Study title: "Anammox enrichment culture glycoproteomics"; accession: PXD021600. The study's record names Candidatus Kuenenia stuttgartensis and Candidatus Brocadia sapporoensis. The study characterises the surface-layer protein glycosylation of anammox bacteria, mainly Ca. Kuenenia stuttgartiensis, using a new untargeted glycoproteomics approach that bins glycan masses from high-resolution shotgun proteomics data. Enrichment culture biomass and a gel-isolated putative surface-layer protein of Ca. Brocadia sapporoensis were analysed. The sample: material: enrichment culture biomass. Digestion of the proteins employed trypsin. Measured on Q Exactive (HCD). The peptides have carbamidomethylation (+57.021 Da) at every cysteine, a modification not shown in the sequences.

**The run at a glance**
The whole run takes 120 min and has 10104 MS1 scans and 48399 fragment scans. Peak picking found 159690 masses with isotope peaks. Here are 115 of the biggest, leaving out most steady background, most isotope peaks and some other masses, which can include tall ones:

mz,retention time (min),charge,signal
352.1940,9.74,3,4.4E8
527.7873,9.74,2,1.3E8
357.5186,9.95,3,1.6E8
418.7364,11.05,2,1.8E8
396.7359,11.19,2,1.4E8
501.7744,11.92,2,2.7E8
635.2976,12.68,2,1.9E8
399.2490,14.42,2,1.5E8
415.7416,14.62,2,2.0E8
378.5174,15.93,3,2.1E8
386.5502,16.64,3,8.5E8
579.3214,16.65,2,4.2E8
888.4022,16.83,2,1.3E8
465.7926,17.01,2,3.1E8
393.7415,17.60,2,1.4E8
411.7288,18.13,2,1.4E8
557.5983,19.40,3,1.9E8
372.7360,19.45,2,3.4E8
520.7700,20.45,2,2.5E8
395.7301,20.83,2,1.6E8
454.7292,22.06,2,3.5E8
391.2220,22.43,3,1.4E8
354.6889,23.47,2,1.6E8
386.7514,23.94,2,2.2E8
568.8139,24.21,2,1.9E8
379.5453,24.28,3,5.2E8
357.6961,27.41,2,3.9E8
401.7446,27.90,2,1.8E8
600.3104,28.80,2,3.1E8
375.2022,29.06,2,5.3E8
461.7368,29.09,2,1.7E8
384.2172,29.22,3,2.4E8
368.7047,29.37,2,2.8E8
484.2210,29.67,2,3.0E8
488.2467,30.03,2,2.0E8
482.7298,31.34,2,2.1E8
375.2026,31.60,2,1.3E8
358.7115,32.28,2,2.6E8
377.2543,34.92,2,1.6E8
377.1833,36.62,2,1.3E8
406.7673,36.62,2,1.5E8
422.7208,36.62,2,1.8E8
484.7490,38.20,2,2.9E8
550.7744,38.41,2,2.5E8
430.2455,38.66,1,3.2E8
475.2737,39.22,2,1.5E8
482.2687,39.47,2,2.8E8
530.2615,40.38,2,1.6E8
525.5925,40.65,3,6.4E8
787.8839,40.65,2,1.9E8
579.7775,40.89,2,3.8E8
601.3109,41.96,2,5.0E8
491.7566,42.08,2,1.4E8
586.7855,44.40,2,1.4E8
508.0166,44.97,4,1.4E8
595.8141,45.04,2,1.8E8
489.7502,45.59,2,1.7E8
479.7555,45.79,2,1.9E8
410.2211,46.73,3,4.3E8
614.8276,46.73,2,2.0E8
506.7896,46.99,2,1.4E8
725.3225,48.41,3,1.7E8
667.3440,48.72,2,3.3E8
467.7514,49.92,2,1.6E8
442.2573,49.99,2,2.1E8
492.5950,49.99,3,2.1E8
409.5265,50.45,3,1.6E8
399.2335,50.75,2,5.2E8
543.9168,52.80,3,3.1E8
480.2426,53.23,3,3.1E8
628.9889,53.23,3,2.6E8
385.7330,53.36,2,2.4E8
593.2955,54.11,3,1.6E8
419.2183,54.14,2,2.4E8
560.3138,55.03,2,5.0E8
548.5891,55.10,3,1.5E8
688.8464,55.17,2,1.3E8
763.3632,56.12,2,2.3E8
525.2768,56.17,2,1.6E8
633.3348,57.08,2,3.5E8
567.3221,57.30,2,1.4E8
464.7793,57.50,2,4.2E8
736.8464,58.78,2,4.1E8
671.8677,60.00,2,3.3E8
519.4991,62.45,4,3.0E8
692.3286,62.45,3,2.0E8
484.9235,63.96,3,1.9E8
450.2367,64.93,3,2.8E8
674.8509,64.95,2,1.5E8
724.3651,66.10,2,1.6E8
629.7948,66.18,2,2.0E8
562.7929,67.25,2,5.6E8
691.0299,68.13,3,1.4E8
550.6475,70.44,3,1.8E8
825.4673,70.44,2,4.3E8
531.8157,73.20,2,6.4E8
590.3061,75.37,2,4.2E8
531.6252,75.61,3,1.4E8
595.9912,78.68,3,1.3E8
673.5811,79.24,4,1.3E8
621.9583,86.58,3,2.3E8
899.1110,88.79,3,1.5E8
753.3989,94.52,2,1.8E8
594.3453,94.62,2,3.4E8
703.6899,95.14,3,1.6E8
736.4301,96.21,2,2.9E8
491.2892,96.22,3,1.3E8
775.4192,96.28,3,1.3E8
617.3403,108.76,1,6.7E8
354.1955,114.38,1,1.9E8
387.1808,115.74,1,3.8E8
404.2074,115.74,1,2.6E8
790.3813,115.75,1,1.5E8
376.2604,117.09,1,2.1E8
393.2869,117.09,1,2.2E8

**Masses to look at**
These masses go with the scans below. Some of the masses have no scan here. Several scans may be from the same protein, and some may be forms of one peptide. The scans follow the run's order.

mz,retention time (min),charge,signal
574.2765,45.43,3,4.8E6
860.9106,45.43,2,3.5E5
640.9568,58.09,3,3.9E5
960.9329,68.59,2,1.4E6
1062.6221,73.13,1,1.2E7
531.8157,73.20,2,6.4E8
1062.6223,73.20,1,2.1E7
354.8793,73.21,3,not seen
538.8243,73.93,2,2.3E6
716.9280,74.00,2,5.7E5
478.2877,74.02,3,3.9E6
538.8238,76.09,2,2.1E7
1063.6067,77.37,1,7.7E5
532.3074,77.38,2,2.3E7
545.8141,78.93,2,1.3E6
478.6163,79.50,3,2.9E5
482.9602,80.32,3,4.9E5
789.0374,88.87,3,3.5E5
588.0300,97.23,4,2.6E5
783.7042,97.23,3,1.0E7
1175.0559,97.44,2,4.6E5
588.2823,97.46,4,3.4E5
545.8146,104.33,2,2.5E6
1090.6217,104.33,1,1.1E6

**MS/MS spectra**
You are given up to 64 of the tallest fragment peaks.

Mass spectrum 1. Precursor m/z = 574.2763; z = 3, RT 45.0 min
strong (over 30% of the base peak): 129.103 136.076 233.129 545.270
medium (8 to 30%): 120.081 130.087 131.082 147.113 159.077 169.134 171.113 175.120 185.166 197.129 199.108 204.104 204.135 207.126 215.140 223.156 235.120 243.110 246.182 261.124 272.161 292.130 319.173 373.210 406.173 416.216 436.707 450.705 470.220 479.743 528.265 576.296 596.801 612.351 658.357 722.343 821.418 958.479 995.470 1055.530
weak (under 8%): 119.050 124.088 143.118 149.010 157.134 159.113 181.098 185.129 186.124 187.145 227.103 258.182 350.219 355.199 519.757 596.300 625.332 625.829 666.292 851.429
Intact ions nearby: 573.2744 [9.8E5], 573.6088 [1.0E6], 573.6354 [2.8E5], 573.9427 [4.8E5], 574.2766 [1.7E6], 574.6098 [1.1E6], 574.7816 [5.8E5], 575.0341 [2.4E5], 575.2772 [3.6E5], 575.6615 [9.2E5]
Assignments:
y1 +R	175.120
y3 +GS	319.173
y5 +PE	545.270
y6 +I	658.357
y7 +Y	821.418
y8 +H	958.479
y8 2+	479.743
y9 +P	1055.530
y9 2+	528.265
b2 +PY	261.124
b5 +QNY	666.292
b7 2+ +PH	450.705
y9-NH3 2+	519.757
y12-NH3 2+	722.343
b2-H2O	243.110
a2	233.129
int(PE-CO)	199.108
int(PH-CO)	207.126
int(PE)	227.103
int(PH)	235.120
int(YQ)	292.130
int(YQN)	406.173
immonium Y	136.076
Leading candidate: PYQNYPHYIPEGSR
P(correct): 99%
Other possibilities: none found

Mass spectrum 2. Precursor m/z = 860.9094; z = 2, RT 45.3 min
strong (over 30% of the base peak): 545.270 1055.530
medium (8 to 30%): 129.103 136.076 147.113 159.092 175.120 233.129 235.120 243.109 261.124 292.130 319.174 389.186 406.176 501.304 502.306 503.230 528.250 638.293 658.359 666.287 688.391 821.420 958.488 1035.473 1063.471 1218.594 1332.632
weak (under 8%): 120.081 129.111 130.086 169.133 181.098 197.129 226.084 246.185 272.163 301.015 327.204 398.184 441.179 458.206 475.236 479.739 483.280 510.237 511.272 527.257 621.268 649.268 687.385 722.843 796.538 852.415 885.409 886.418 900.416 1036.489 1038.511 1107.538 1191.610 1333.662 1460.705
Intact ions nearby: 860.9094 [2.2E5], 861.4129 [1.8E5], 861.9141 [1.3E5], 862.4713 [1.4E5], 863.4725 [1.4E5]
The same neutral mass as scan 1, at another charge and at about the same time. The peaks in common include that scan's y1, y3, y5, y6, y7, y8, y8 2+ and y9.
Assignments:
y1 +R	175.120
y3 +GS	319.174
y5 +PE	545.270
y6 +I	658.359
y7 +Y	821.420
y8 +H	958.488
y8 2+	479.739
y9 +P	1055.530
y10 +Y	1218.594
y11 +N	1332.632
y12 +Q	1460.705
b2 +PY	261.124
b3 +Q	389.186
b4 +N	503.230
b5 +Y	666.287
b7 +PH	900.416
b8 +Y	1063.471
y5-H2O	527.257
y5-NH3	528.250
y9-NH3	1038.511
b2-H2O	243.109
b5-NH3	649.268
a2	233.129
a4	475.236
a5	638.293
a8	1035.473
precursor-NH3 2+	852.415
int(PH)	235.120
int(YQ)	292.130
int(YPH)	398.184
int(YQN)	406.176
int(PHYI)	511.272
immonium Y	136.076
Leading candidate: PYQNYPHYIPEGSR
P(correct): 99%
Other possibilities: none found

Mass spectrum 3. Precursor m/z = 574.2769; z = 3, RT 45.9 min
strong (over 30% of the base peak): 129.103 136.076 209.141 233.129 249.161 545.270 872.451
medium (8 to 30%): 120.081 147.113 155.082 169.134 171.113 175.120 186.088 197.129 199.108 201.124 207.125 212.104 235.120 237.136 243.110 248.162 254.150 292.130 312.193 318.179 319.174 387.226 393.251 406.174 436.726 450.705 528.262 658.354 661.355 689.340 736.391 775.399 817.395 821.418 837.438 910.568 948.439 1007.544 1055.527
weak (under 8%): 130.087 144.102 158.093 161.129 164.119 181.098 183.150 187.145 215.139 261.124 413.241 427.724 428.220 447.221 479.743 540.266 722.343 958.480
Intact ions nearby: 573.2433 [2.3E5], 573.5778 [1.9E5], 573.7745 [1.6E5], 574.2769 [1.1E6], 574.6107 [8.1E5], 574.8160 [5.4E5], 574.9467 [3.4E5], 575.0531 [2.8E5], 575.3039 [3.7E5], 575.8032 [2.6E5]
The same precursor as scan 1. The peaks in common include scan 1's y1, y3, y5, y6, y7, y8, y8 2+ and y9.
Assignments:
y1 +R	175.120
y3 +GS	319.174
y5 +PE	545.270
y6 +I	658.354
y7 +Y	821.418
y8 +H	958.480
y8 2+	479.743
y9 +P	1055.527
b2 +PY	261.124
b7 2+	450.705
y1-NH3	158.093
y12-NH3 2+	722.343
a2	233.129
int(YQN)	406.174
immonium Y	136.076
Leading candidate: PYQNYPHYIPEGSR
P(correct): 99%
Other possibilities: none found

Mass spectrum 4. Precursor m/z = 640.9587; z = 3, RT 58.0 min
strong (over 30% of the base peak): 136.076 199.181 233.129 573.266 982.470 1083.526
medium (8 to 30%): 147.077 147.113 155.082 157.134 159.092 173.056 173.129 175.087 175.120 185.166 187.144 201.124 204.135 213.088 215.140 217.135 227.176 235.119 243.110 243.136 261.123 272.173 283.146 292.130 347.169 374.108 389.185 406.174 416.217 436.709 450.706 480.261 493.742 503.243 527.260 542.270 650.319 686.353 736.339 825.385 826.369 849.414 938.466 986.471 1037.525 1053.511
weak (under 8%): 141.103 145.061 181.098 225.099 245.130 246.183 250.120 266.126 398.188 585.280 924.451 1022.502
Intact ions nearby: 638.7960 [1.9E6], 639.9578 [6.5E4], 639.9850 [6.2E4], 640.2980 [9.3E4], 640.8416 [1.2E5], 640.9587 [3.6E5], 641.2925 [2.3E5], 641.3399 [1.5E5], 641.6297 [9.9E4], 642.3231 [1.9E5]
Assignments:
y1 +R	175.120
y3 +GS[Formyl]	347.169
y5 +PE	573.266
y6 +I	686.353
y7 +Y	849.414
y8 +H	986.471
y8 2+	493.742
y9 +P	1083.526
y9 2+	542.270
b2 +GD	173.056
y12-NH3 2+	736.339
a2	145.061
int(PYQ)	389.185
int(YQN)	406.174
immonium Y	136.076
Leading candidate: GDPYQNYPHYIPEGS[Formyl]R
P(correct): 85%
Other possibilities: something else (15%)

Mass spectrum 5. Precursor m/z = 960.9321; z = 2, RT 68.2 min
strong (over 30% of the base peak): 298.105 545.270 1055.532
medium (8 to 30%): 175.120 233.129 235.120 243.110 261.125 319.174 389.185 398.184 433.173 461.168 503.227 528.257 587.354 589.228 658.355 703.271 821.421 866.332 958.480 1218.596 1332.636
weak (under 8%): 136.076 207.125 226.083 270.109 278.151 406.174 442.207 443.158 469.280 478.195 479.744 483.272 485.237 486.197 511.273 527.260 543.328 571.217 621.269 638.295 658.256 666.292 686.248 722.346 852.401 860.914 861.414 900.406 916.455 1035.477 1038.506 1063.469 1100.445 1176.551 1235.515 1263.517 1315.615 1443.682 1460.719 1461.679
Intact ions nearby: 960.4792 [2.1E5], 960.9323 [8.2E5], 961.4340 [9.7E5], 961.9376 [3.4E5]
Against scan 3, this peptide measures about 200.04 Da heavier. Shared peaks include that scan's y1, y3, y5, y6, y7, y8, y8 2+ and y9. Moved by the same mass: scan 3's b2 to 461.168 (b4 here).
Assignments:
y1 +R	175.120
y3 +GS	319.174
y5 +PE	545.270
y6 +I	658.355
y7 +Y	821.421
y8 +H	958.480
y8 2+	479.744
y9 +P	1055.532
y10 +Y	1218.596
y11 +N	1332.636
y14 2+ +PYQ	860.914
b3 +[Formyl]-GDP	298.105
b4 +Y	461.168
b5 +Q	589.228
b6 +N	703.271
b7 +Y	866.332
b9 +PH	1100.445
b10 +Y	1263.517
y5-H2O	527.260
y9-NH3	1038.506
y11-NH3	1315.615
y12-NH3	1443.682
y12-NH3 2+	722.346
y14-NH3 2+	852.401
b4-H2O	443.158
b5-H2O	571.217
b6-NH3	686.248
a3	270.109
a4	433.173
a10	1235.515
int(PH-CO)	207.125
int(PY-CO)	233.129
int(PH)	235.120
int(QN)	243.110
int(PY)	261.125
int(PYQ)	389.185
int(YPH)	398.184
int(YQN)	406.174
int(PYQN)	503.227
int(PYQNY)	666.292
immonium Y	136.076
y14 2+ M+1	861.414
Leading candidate: [Formyl]-GDPYQNYPHYIPEGSR
P(correct): 90%
Other possibilities: none found

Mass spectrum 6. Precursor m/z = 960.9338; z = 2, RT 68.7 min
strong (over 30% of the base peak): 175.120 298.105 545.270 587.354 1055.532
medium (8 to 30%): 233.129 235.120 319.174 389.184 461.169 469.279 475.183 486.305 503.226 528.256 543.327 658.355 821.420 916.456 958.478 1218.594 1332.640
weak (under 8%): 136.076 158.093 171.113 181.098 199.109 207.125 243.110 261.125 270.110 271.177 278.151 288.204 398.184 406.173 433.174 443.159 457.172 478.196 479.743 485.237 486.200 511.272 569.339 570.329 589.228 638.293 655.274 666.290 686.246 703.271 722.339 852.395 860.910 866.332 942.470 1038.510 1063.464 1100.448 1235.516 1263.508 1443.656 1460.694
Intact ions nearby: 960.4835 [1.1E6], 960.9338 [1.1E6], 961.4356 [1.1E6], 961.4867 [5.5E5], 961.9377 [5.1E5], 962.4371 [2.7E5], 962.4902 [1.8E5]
Same precursor as scan 5 and at about the same time. Shared peaks include that scan's y6, y7, y8, y8 2+, y9, y10, y11 and y14 2+.
Assignments:
y1 +R	175.120
y3 +GS	319.174
y5 +PE	545.270
y6 +I	658.355
y7 +Y	821.420
y8 +H	958.478
y8 2+	479.743
y9 +P	1055.532
y10 +Y	1218.594
y11 +N	1332.640
y12 +Q	1460.694
y14 2+ +PY	860.910
b3 +[Formyl]-GDP	298.105
b4 +Y	461.169
b5 +Q	589.228
b6 +N	703.271
b7 +Y	866.332
b9 +PH	1100.448
b10 +Y	1263.508
y1-NH3	158.093
y9-NH3	1038.510
y12-NH3 2+	722.339
y14-NH3 2+	852.395
b4-H2O	443.159
b6-NH3	686.246
a3	270.110
a4	433.174
a10	1235.516
int(PH-CO)	207.125
int(PY-CO)	233.129
int(PH)	235.120
int(QN)	243.110
int(PY)	261.125
int(PYQ)	389.184
int(YPH)	398.184
int(YQN)	406.173
int(PYQN)	503.226
int(PHYI)	511.272
int(PYQNY)	666.290
immonium Y	136.076
Leading candidate: [Formyl]-GDPYQNYPHYIPEGSR
P(correct): 90%
Other possibilities: none found

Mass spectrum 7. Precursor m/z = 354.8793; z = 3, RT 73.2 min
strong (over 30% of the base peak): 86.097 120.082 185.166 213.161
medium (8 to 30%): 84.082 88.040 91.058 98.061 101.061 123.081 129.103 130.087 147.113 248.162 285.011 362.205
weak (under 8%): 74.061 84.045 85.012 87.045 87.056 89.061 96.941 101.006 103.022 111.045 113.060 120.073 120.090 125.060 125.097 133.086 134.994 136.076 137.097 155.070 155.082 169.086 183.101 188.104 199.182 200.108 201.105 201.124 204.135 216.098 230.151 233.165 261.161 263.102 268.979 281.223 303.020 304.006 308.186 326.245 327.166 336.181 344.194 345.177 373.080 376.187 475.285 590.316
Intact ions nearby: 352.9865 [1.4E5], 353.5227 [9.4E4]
Assignments:
y1 +K	147.113
y1 2+	74.061
y2 +T	248.162
y3 +N	362.205
y4 +L	475.285
y5 +D	590.316
b2 +IV	213.161
b3 +L	326.245
y1-H2O	129.103
y1-NH3	130.087
y2-H2O	230.151
y3-H2O	344.194
y3-NH3	345.177
a2	185.166
int(NT-CO)	188.104
int(NT)	216.098
int(LF-CO)	233.165
int(LF)	261.161
int(FD)	263.102
int(LFD)	376.187
immonium K-NH3	84.082
immonium L/I	86.097
immonium N	87.056
immonium D	88.040
immonium F	120.082
Leading candidate: IVLFDLNTK
P(correct): 99%
Other possibilities: none found

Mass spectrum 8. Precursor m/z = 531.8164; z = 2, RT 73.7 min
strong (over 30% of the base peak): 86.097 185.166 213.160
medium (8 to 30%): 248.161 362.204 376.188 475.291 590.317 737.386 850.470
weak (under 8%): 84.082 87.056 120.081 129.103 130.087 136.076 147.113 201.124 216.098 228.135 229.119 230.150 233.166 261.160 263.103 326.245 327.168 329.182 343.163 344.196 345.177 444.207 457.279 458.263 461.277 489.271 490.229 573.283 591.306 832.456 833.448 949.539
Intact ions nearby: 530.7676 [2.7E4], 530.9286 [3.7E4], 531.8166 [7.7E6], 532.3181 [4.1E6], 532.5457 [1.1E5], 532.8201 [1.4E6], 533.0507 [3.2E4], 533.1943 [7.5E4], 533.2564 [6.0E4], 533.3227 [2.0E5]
Same neutral mass as scan 7, at another charge. Recurring here: that scan's b2, b3, y1, y2, y3, y4 and y5.
Assignments:
y1 +K	147.113
y2 +T	248.161
y3 +N	362.204
y4 +L	475.291
y5 +D	590.317
y6 +F	737.386
y7 +L	850.470
y8 +V	949.539
b2 +IV	213.160
b3 +L	326.245
y1-H2O	129.103
y1-NH3	130.087
y2-H2O	230.150
y3-H2O	344.196
y3-NH3	345.177
y4-H2O	457.279
y4-NH3	458.263
y7-H2O	832.456
y7-NH3	833.448
a2	185.166
int(DL-CO)	201.124
int(NT)	216.098
int(LN)	228.135
int(DL)	229.119
int(LF-CO)	233.166
int(LF)	261.160
int(FD)	263.103
int(LNT)	329.182
int(DLN)	343.163
int(LFD)	376.188
int(DLNT)	444.207
int(LFDL)	489.271
int(FDLN)	490.229
immonium K-NH3	84.082
immonium L/I	86.097
immonium N	87.056
immonium F	120.081
Leading candidate: IVLFDLNTK
P(correct): 99%
Other possibilities: none found

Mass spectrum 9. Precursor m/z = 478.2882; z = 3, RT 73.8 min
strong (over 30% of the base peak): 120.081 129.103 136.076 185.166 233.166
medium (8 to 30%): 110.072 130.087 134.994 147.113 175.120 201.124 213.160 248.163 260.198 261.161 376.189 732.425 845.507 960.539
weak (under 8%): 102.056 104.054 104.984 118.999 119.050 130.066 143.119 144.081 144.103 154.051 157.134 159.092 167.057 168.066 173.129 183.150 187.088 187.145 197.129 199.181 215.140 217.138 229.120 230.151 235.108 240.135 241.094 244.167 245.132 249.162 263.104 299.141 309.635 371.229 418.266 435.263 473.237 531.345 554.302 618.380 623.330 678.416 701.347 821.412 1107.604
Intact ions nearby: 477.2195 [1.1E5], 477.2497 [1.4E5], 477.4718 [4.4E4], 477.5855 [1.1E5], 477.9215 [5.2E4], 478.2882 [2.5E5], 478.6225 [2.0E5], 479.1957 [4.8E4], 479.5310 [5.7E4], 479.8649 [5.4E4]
Against scan 8, this peptide measures about 370.22 Da heavier. Recurring here: scan 8's b2 and y1. Shifted by that mass: that scan's y2 to 618.380 (y5 here), y3 to 732.425 (y6 here), y4 to 845.507 (y7 here), y5 to 960.539 (y8 here), y6 to 1107.604 (y9 here).
Assignments:
y1 +K	147.113
y2 +L	260.198
y5 +TKE	618.380
y6 +N	732.425
y7 +L	845.507
y8 +D	960.539
y9 +F	1107.604
y9 2+	554.302
b2 +IV	213.160
y1-H2O	129.103
y1-NH3	130.087
y3-H2O	371.229
a2	185.166
int(DL-CO)	201.124
int(DL)	229.120
int(TK)	230.151
int(LF-CO)	233.166
int(FD-CO)	235.108
int(LF)	261.161
int(FD)	263.104
int(LFD)	376.189
int(NTKE)	473.237
immonium E	102.056
immonium F	120.081
Leading candidate: IVLFDLNTKELK
P(correct): 99%
Other possibilities: none found

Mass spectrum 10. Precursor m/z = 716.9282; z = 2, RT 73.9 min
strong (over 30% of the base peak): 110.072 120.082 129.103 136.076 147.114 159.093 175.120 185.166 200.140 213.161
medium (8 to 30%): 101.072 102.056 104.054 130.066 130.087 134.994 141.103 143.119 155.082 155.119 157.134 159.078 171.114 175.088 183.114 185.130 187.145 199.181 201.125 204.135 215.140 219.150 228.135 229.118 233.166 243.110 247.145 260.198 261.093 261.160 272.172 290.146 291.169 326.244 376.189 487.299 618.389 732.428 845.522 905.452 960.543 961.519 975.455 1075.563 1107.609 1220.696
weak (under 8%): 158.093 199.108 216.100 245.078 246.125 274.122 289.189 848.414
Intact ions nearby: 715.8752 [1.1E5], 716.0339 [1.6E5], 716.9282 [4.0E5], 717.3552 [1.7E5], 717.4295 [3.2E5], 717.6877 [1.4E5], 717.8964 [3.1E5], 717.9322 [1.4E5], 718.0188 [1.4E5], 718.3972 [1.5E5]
Same neutral mass as scan 9, at another charge and at about the same time. Recurring here: scan 9's b2, y1, y2, y5, y6, y8 and y9.
Assignments:
y1 +K	147.114
y2 +L	260.198
y5 +TKE	618.389
y6 +N	732.428
y8 +DL	960.543
y9 +F	1107.609
y10 +L	1220.696
b2 +IV	213.161
b3 +L	326.244
y1-H2O	129.103
y1-NH3	130.087
a2	185.166
int(LFD)	376.189
immonium E	102.056
immonium F	120.082
Leading candidate: IVLFDLNTKELK
P(correct): 99%
Other possibilities: none found

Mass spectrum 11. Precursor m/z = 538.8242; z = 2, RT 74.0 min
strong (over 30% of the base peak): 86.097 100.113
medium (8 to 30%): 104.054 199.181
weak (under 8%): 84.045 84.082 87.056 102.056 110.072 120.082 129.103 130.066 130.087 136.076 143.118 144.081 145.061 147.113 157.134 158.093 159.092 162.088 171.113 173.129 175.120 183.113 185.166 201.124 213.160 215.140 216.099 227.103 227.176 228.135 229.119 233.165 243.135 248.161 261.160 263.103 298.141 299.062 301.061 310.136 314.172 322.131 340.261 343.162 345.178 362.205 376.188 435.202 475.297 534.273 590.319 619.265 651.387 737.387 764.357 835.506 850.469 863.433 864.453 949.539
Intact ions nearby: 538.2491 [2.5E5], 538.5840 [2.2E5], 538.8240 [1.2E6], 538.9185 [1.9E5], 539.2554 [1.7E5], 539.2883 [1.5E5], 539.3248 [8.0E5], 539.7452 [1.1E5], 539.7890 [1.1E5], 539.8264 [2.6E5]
Assignments: no ion series assigned
Leading candidate: none found

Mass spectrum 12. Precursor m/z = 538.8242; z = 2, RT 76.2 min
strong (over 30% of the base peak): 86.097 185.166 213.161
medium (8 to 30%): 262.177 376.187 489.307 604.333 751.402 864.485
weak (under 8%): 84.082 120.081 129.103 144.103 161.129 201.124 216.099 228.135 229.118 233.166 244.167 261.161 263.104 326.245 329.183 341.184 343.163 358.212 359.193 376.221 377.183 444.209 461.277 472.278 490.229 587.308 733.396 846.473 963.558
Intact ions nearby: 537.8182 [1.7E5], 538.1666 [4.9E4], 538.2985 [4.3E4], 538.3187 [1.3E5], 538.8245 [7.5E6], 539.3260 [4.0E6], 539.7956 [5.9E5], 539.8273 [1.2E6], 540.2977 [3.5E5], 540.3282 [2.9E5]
Assignments: no ion series assigned
Leading candidate: unidentified

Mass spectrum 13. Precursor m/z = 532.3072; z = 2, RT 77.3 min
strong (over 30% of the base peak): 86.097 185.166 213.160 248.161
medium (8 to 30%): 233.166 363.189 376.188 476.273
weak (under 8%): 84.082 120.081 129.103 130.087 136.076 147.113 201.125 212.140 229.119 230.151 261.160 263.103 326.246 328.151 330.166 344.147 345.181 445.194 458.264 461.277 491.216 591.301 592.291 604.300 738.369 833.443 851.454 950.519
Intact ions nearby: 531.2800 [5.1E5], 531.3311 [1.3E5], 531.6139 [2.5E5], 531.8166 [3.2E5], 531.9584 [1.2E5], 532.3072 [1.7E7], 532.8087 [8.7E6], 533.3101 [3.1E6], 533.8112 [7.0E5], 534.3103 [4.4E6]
Compared with scan 8, this peptide measures about 0.98 Da heavier. Shared peaks include that scan's b2, b3, y1 and y2. Moved by the same mass: that scan's y3 to 363.189, y4 to 476.273, y5 to 591.301, y6 to 738.369, y7 to 851.454.
Assignments:
y1 +K	147.113
y2 +T	248.161
y3 +N[Deamidated]	363.189
y4 +L	476.273
y5 +D	591.301
y6 +F	738.369
y7 +L	851.454
y8 +V	950.519
b2 +IV	213.160
b3 +L	326.246
y1-H2O	129.103
y1-NH3	130.087
y2-H2O	230.151
y3-H2O	345.181
y4-H2O	458.264
y7-H2O	833.443
a2	185.166
int(DL-CO)	201.125
int(DL)	229.119
int(LF-CO)	233.166
int(LF)	261.160
int(FD)	263.103
int(LN[Deamidated]T)	330.166
int(DLN[Deamidated])	344.147
int(LFD)	376.188
int(DLN[Deamidated]T)	445.194
int(FDLN[Deamidated])	491.216
immonium K-NH3	84.082
immonium L/I	86.097
immonium F	120.081
Leading candidate: IVLFDLN[Deamidated]TK
P(correct): 99%
Other possibilities: none found

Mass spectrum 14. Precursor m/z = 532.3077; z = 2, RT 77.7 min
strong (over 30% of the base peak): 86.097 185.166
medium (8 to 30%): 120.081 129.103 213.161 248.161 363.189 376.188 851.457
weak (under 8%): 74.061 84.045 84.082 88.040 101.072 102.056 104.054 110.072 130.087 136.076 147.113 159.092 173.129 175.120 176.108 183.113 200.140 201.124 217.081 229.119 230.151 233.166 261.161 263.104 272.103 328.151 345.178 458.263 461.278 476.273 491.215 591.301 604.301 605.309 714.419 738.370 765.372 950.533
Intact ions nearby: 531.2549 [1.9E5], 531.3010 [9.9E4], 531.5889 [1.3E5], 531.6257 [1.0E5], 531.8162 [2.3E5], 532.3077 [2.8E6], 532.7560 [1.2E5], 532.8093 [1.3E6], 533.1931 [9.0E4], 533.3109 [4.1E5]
The same precursor as scan 13 and at about the same time. Shared peaks include that scan's b2, y1, y2, y3, y4, y5, y6 and y7.
Assignments:
y1 +K	147.113
y2 +T	248.161
y3 +N[Deamidated]	363.189
y4 +L	476.273
y5 +D	591.301
y6 +F	738.370
y7 +L	851.457
b2 +IV	213.161
y1-H2O	129.103
y1-NH3	130.087
y2-H2O	230.151
y3-H2O	345.178
y4-H2O	458.263
a2	185.166
int(DL-CO)	201.124
int(N[Deamidated]T)	217.081
int(DL)	229.119
int(LF-CO)	233.166
int(LF)	261.161
int(FD)	263.104
int(LFD)	376.188
int(FDLN[Deamidated])	491.215
immonium T	74.061
immonium K-NH3	84.082
immonium L/I	86.097
immonium D	88.040
immonium F	120.081
Leading candidate: IVLFDLN[Deamidated]TK
P(correct): 99%
Other possibilities: none found

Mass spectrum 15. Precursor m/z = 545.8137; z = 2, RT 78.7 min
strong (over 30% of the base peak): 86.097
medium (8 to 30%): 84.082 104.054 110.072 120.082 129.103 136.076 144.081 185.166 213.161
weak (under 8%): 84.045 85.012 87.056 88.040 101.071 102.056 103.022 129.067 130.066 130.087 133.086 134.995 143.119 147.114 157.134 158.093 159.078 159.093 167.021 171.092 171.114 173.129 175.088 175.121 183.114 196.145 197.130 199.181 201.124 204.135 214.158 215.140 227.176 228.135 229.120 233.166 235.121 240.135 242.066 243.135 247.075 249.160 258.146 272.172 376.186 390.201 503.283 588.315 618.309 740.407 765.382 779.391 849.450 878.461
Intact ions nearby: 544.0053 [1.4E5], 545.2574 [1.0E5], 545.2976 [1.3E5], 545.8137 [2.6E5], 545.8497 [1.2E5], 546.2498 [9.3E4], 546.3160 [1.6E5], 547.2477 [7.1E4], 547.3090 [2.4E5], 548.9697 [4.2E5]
Against scan 8, the neutral mass is about 27.99 Da heavier. The peaks in common include that scan's b2 and y1. Moved by the same mass: that scan's y3 to 390.201, y4 to 503.283, y5 to 618.309, y6 to 765.382, y7 to 878.461.
Assignments:
y1 +K	147.114
y3 +NT[Formyl]	390.201
y4 +L	503.283
y5 +D	618.309
y6 +F	765.382
y7 +L	878.461
b2 +IV	213.161
y1-H2O	129.103
y1-NH3	130.087
y2-H2O	258.146
a2	185.166
int(DL-CO)	201.124
int(LN)	228.135
int(DL)	229.120
int(LFD)	376.186
immonium K-NH3	84.082
immonium L/I	86.097
immonium N	87.056
immonium D	88.040
immonium F	120.082
Leading candidate: IVLFDLNT[Formyl]K
P(correct): 75%
Other possibilities: something else (25%)

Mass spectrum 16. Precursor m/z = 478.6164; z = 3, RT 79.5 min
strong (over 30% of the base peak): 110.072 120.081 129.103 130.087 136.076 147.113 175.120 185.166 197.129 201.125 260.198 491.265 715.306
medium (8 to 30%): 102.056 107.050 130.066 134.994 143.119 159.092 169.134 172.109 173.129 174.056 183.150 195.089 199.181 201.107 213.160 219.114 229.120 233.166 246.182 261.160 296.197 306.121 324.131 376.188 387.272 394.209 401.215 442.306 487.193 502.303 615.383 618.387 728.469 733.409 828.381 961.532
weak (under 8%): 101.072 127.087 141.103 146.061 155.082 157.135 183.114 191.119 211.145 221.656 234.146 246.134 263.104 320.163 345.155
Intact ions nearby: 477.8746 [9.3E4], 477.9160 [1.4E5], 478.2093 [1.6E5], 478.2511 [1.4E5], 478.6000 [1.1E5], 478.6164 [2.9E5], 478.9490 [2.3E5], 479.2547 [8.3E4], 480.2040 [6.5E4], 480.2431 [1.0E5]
Against scan 9, the neutral mass is about 0.98 Da heavier. Recurring here: that scan's b2, y1, y2 and y5. Shifted by that mass: that scan's y6 to 733.409, y8 to 961.532.
Assignments:
y1 +K	147.113
y2 +L	260.198
y5 +TKE	618.387
y6 +N[Deamidated]	733.409
y8 +DL	961.532
b2 +IV	213.160
y1-H2O	129.103
y1-NH3	130.087
a2	185.166
int(LFD)	376.188
immonium E	102.056
immonium F	120.081
Leading candidate: IVLFDLN[Deamidated]TKELK
P(correct): 98%
Other possibilities: none found

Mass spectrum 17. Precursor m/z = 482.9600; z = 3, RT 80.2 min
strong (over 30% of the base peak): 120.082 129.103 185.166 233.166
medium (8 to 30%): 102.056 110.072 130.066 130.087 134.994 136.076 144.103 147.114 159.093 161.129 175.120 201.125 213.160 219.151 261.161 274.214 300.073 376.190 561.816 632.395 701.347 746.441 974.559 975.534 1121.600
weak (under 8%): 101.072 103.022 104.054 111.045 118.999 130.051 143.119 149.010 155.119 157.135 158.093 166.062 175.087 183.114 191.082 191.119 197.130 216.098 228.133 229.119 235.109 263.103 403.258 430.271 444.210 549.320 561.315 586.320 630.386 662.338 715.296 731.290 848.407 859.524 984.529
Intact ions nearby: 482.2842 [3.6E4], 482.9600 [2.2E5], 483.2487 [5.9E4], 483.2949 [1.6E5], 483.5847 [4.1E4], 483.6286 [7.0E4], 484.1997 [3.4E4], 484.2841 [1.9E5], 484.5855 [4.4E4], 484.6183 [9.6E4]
Assignments:
y1 +K	147.114
y3 +E[Methyl]L	403.258
y5 +TK	632.395
y6 +N	746.441
y7 +L	859.524
y7 2+	430.271
y8 +D	974.559
y9 +F	1121.600
y9 2+	561.315
b2 +IV	213.160
y1-H2O	129.103
y1-NH3	130.087
a2	185.166
int(LFD)	376.190
int(DLNT)	444.210
immonium F	120.082
Leading candidate: IVLFDLNTKE[Methyl]LK
P(correct): 45%
Other possibilities: IVLFDLNTKELK[Methyl] (10%); something else (45%)
Positional isomers that this scan does not fully resolve.

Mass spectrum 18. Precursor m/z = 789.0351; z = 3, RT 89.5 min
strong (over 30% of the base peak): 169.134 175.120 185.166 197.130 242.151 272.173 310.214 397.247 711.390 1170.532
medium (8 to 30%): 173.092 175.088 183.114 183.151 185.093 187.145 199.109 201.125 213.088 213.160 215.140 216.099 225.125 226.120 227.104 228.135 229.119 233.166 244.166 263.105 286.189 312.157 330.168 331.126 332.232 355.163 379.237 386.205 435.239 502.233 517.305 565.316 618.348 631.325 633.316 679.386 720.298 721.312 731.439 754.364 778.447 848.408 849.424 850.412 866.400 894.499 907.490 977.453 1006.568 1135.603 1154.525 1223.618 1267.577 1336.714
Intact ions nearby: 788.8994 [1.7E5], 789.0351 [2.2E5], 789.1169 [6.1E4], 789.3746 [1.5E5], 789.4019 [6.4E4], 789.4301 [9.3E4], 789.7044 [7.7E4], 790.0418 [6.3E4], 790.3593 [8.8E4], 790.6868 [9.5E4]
Assignments: no ion series assigned
Leading candidate: unidentified

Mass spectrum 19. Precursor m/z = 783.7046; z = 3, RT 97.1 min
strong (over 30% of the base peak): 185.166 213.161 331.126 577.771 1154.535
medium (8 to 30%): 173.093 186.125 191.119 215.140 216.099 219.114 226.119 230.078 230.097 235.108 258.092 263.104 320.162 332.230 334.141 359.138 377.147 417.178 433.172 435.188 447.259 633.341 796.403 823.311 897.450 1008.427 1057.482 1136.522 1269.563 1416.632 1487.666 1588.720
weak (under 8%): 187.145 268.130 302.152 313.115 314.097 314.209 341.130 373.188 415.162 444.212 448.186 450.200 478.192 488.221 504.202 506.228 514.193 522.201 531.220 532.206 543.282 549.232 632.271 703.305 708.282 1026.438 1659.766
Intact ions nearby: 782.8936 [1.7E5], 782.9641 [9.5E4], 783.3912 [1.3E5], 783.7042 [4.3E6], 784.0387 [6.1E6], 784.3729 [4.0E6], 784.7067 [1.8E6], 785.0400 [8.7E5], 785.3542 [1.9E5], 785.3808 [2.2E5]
Assignments:
y3 +GKK	332.230
y4 +D	447.259
y5 +W	633.341
y6 +Y	796.403
y7 +T	897.450
y8 +C	1057.482
y9 +P	1154.535
y9 2+	577.771
y10 +D	1269.563
y11 +F	1416.632
y12 +A	1487.666
y13 +T	1588.720
y14 +A	1659.766
b2 +VL	213.161
b3 +T	314.209
b5 +ND	543.282
y9-H2O	1136.522
a2	185.166
int(AT)	173.093
int(GK)	186.125
int(LT-CO)	187.145
int(FA-CO)	191.119
int(LT)	215.140
int(TN)	216.099
int(FA)	219.114
int(ND)	230.078
int(PC-CO)	230.097
int(DF-CO)	235.108
int(PC)	258.092
int(DF)	263.104
int(FAT-H2O)	302.152
int(TND-H2O)	313.115
int(FAT)	320.162
int(TND)	331.126
int(DFA)	334.141
int(PCT-H2O)	341.130
int(PCT)	359.138
int(NDF)	377.147
int(DFAT)	435.188
int(LTND)	444.212
int(NDFA)	448.186
int(TNDF)	478.192
int(PCTY)	522.201
int(PCTYW)	708.282
int(PCTYWD)	823.311
Leading candidate: VLTNDFATAFDPCTYWDGKK
P(correct): 99%
Other possibilities: none found

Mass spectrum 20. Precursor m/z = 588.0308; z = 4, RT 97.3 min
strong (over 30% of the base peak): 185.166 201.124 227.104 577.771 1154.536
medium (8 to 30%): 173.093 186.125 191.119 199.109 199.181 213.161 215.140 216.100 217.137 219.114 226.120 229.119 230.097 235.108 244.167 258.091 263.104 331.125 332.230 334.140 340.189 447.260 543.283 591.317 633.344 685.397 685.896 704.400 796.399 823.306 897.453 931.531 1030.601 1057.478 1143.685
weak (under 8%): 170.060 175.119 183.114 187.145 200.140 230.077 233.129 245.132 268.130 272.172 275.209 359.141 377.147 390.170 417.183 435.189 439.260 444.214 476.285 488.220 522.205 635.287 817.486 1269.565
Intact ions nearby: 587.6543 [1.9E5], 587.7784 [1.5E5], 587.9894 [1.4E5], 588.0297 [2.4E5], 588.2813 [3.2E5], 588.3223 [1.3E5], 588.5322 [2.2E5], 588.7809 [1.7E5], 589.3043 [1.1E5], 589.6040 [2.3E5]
Same neutral mass as scan 19, at another charge and at about the same time. The peaks in common include that scan's y4, y5, y6, y7, y8, y9, y9 2+ and y10.
Assignments:
y2 +KK	275.209
y3 +G	332.230
y4 +D	447.260
y5 +W	633.344
y6 +Y	796.399
y7 +T	897.453
y8 +C	1057.478
y9 +P	1154.536
y9 2+	577.771
y10 +D	1269.565
y10 2+	635.287
b2 +VL	213.161
b5 +TND	543.283
a2	185.166
int(TND)	331.125
int(DFA)	334.140
int(PCT)	359.141
int(NDF)	377.147
int(DFAT)	435.189
int(LTND)	444.214
int(PCTY)	522.205
Leading candidate: VLTNDFATAFDPCTYWDGKK
P(correct): 99%
Other possibilities: none found

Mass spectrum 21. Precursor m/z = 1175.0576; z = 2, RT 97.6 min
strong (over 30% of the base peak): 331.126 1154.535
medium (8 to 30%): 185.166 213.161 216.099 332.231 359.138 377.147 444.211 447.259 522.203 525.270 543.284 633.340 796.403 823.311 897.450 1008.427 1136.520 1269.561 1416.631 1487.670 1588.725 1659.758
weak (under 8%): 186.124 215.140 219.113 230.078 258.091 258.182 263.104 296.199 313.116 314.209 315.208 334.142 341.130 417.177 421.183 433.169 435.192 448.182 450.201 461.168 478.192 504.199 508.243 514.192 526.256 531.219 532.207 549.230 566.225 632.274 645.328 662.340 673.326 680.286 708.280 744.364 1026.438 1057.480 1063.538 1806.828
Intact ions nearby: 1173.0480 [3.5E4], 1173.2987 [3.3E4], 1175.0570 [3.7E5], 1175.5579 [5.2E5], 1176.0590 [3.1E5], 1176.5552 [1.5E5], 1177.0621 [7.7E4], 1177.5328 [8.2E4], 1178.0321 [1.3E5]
The same neutral mass as scan 20, at another charge and at about the same time. Shared peaks include that scan's y3, y4, y5, y6, y7, y8, y9 and y10.
Assignments:
y3 +GKK	332.231
y4 +D	447.259
y5 +W	633.340
y6 +Y	796.403
y7 +T	897.450
y8 +C	1057.480
y9 +P	1154.535
y10 +D	1269.561
y11 +F	1416.631
y12 +A	1487.670
y13 +T	1588.725
y14 +A	1659.758
y15 +F	1806.828
b2 +VL	213.161
b3 +T	314.209
b5 +ND	543.284
y2-NH3	258.182
y3-NH3	315.208
y9-H2O	1136.520
b3-H2O	296.199
b5-H2O	525.270
b5-NH3	526.256
b6-NH3	673.326
b7-NH3	744.364
a2	185.166
int(GK)	186.124
int(LT)	215.140
int(TN)	216.099
int(FA)	219.113
int(ND)	230.078
int(PC)	258.091
int(DF)	263.104
int(TND-H2O)	313.116
int(TND)	331.126
int(DFA)	334.142
int(PCT-H2O)	341.130
int(PCT)	359.138
int(NDF)	377.147
int(DFAT)	435.192
int(LTND)	444.211
int(NDFA)	448.182
int(TNDF)	478.192
int(PCTY)	522.203
int(TYWD)	566.225
int(PCTYW)	708.280
int(PCTYWD)	823.311
Leading candidate: VLTNDFATAFDPCTYWDGKK
P(correct): 99%
Other possibilities: none found

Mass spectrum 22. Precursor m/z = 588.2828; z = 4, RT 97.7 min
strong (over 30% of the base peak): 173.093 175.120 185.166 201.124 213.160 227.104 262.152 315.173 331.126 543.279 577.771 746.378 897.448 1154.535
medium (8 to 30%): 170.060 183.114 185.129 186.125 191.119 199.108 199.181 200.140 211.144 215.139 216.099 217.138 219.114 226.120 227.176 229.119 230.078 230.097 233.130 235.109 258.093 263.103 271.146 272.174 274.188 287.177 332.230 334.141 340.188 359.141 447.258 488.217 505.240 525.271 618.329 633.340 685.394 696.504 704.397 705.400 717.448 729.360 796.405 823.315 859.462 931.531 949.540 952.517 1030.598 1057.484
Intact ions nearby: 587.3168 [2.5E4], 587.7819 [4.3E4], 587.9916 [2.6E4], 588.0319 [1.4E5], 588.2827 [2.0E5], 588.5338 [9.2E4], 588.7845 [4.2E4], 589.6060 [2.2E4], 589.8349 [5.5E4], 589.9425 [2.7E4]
Assignments:
y3 +GKK	332.230
y4 +D	447.258
y5 +W	633.340
y6 +Y	796.405
y7 +T	897.448
y8 +C	1057.484
y9 +P	1154.535
y9 2+	577.771
b2 +VL	213.160
b5 +TND	543.279
b5-H2O	525.271
a2	185.166
int(TND)	331.126
int(DFA)	334.141
int(PCT)	359.141
int(PCTYWD)	823.315
Leading candidate: VLTNDFATAFDPCTYWDGKK with an M+1 precursor
P(correct): 90%
Other possibilities: none found

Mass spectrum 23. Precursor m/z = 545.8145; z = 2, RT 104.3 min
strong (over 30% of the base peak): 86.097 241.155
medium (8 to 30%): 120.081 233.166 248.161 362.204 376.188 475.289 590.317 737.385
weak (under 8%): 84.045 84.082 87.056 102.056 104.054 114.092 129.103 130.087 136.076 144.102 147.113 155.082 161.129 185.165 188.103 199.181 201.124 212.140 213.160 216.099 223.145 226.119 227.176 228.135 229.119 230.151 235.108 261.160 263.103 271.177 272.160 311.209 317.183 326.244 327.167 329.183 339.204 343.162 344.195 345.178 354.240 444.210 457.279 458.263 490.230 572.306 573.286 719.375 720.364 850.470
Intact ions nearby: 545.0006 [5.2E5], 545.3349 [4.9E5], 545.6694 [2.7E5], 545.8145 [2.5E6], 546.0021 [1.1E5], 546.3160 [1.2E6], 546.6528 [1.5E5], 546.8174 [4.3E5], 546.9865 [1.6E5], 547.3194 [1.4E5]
Against scan 8, this peptide measures about 28.00 Da heavier. The peaks in common include scan 8's y1, y2, y3, y4, y5, y6 and y7. Moved by the same mass: that scan's b2 to 241.155, b3 to 354.240.
Assignments:
y1 +K	147.113
y2 +T	248.161
y3 +N	362.204
y4 +L	475.289
y5 +D	590.317
y6 +F	737.385
y7 +L	850.470
b2 +[Formyl]-IV	241.155
b3 +L	354.240
y1-H2O	129.103
y1-NH3	130.087
y2-H2O	230.151
y3-H2O	344.195
y3-NH3	345.178
y4-H2O	457.279
y4-NH3	458.263
y5-H2O	572.306
y5-NH3	573.286
y6-H2O	719.375
y6-NH3	720.364
b2-H2O	223.145
a1	114.092
a2	213.160
a3	326.244
int(NT-CO)	188.103
int(DL-CO)	201.124
int(NT)	216.099
int(LN)	228.135
int(DL)	229.119
int(LF-CO)	233.166
int(FD-CO)	235.108
int(LF)	261.160
int(FD)	263.103
int(LNT)	329.183
int(DLN)	343.162
int(LFD)	376.188
int(DLNT)	444.210
int(FDLN)	490.230
immonium K-NH3	84.082
immonium L/I	86.097
immonium N	87.056
immonium F	120.081
Leading candidate: [Formyl]-IVLFDLNTK
P(correct): 90%
Other possibilities: none found

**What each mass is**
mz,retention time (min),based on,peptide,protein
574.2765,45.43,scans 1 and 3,PYQNYPHYIPEGSR,kuste2861
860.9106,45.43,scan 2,PYQNYPHYIPEGSR,kuste2861
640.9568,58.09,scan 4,GDPYQNYPHYIPEGS[Formyl]R,kuste2861
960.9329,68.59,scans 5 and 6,[Formyl]-GDPYQNYPHYIPEGSR,kuste2861
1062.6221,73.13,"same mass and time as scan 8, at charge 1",IVLFDLNTK,kuste2861
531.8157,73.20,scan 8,IVLFDLNTK,kuste2861
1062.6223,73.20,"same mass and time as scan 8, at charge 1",IVLFDLNTK,kuste2861
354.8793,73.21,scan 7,IVLFDLNTK,kuste2861
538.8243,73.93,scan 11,unknown,-
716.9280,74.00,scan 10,IVLFDLNTKELK,kuste2861
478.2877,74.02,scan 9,IVLFDLNTKELK,kuste2861
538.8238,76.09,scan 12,unknown,-
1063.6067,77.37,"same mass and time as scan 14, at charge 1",IVLFDLN[Deamidated]TK,kuste2861
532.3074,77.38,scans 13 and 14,IVLFDLN[Deamidated]TK,kuste2861
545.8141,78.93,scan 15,IVLFDLNT[Formyl]K (uncertain),"kuste2861, if the peptide is right"
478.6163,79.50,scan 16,IVLFDLN[Deamidated]TKELK,kuste2861
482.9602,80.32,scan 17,IVLFDLNTKE[Methyl]LK (only a guess),"kuste2861, if the peptide is right"
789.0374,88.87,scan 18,unknown,-
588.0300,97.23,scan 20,VLTNDFATAFDPCTYWDGKK,kuste2861
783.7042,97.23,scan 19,VLTNDFATAFDPCTYWDGKK,kuste2861
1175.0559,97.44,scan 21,VLTNDFATAFDPCTYWDGKK,kuste2861
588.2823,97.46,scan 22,VLTNDFATAFDPCTYWDGKK with an M+1 precursor,kuste2861
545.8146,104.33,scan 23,[Formyl]-IVLFDLNTK,kuste2861
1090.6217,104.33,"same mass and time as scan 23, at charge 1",[Formyl]-IVLFDLNTK,kuste2861

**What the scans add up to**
- Scans 1, 2, 3, 4, 5, 6, 7, 8, 9, 10, 13, 14, 16, 19, 20, 21, 22 and 23: 5 peptides of Hydrazine synthase subunit alpha (kuste2861, Q1Q0T2, Kuenenia stuttgartiensis). These scans cover residues 70-117 of its 809 residues. Scans 15 and 17 may belong here too.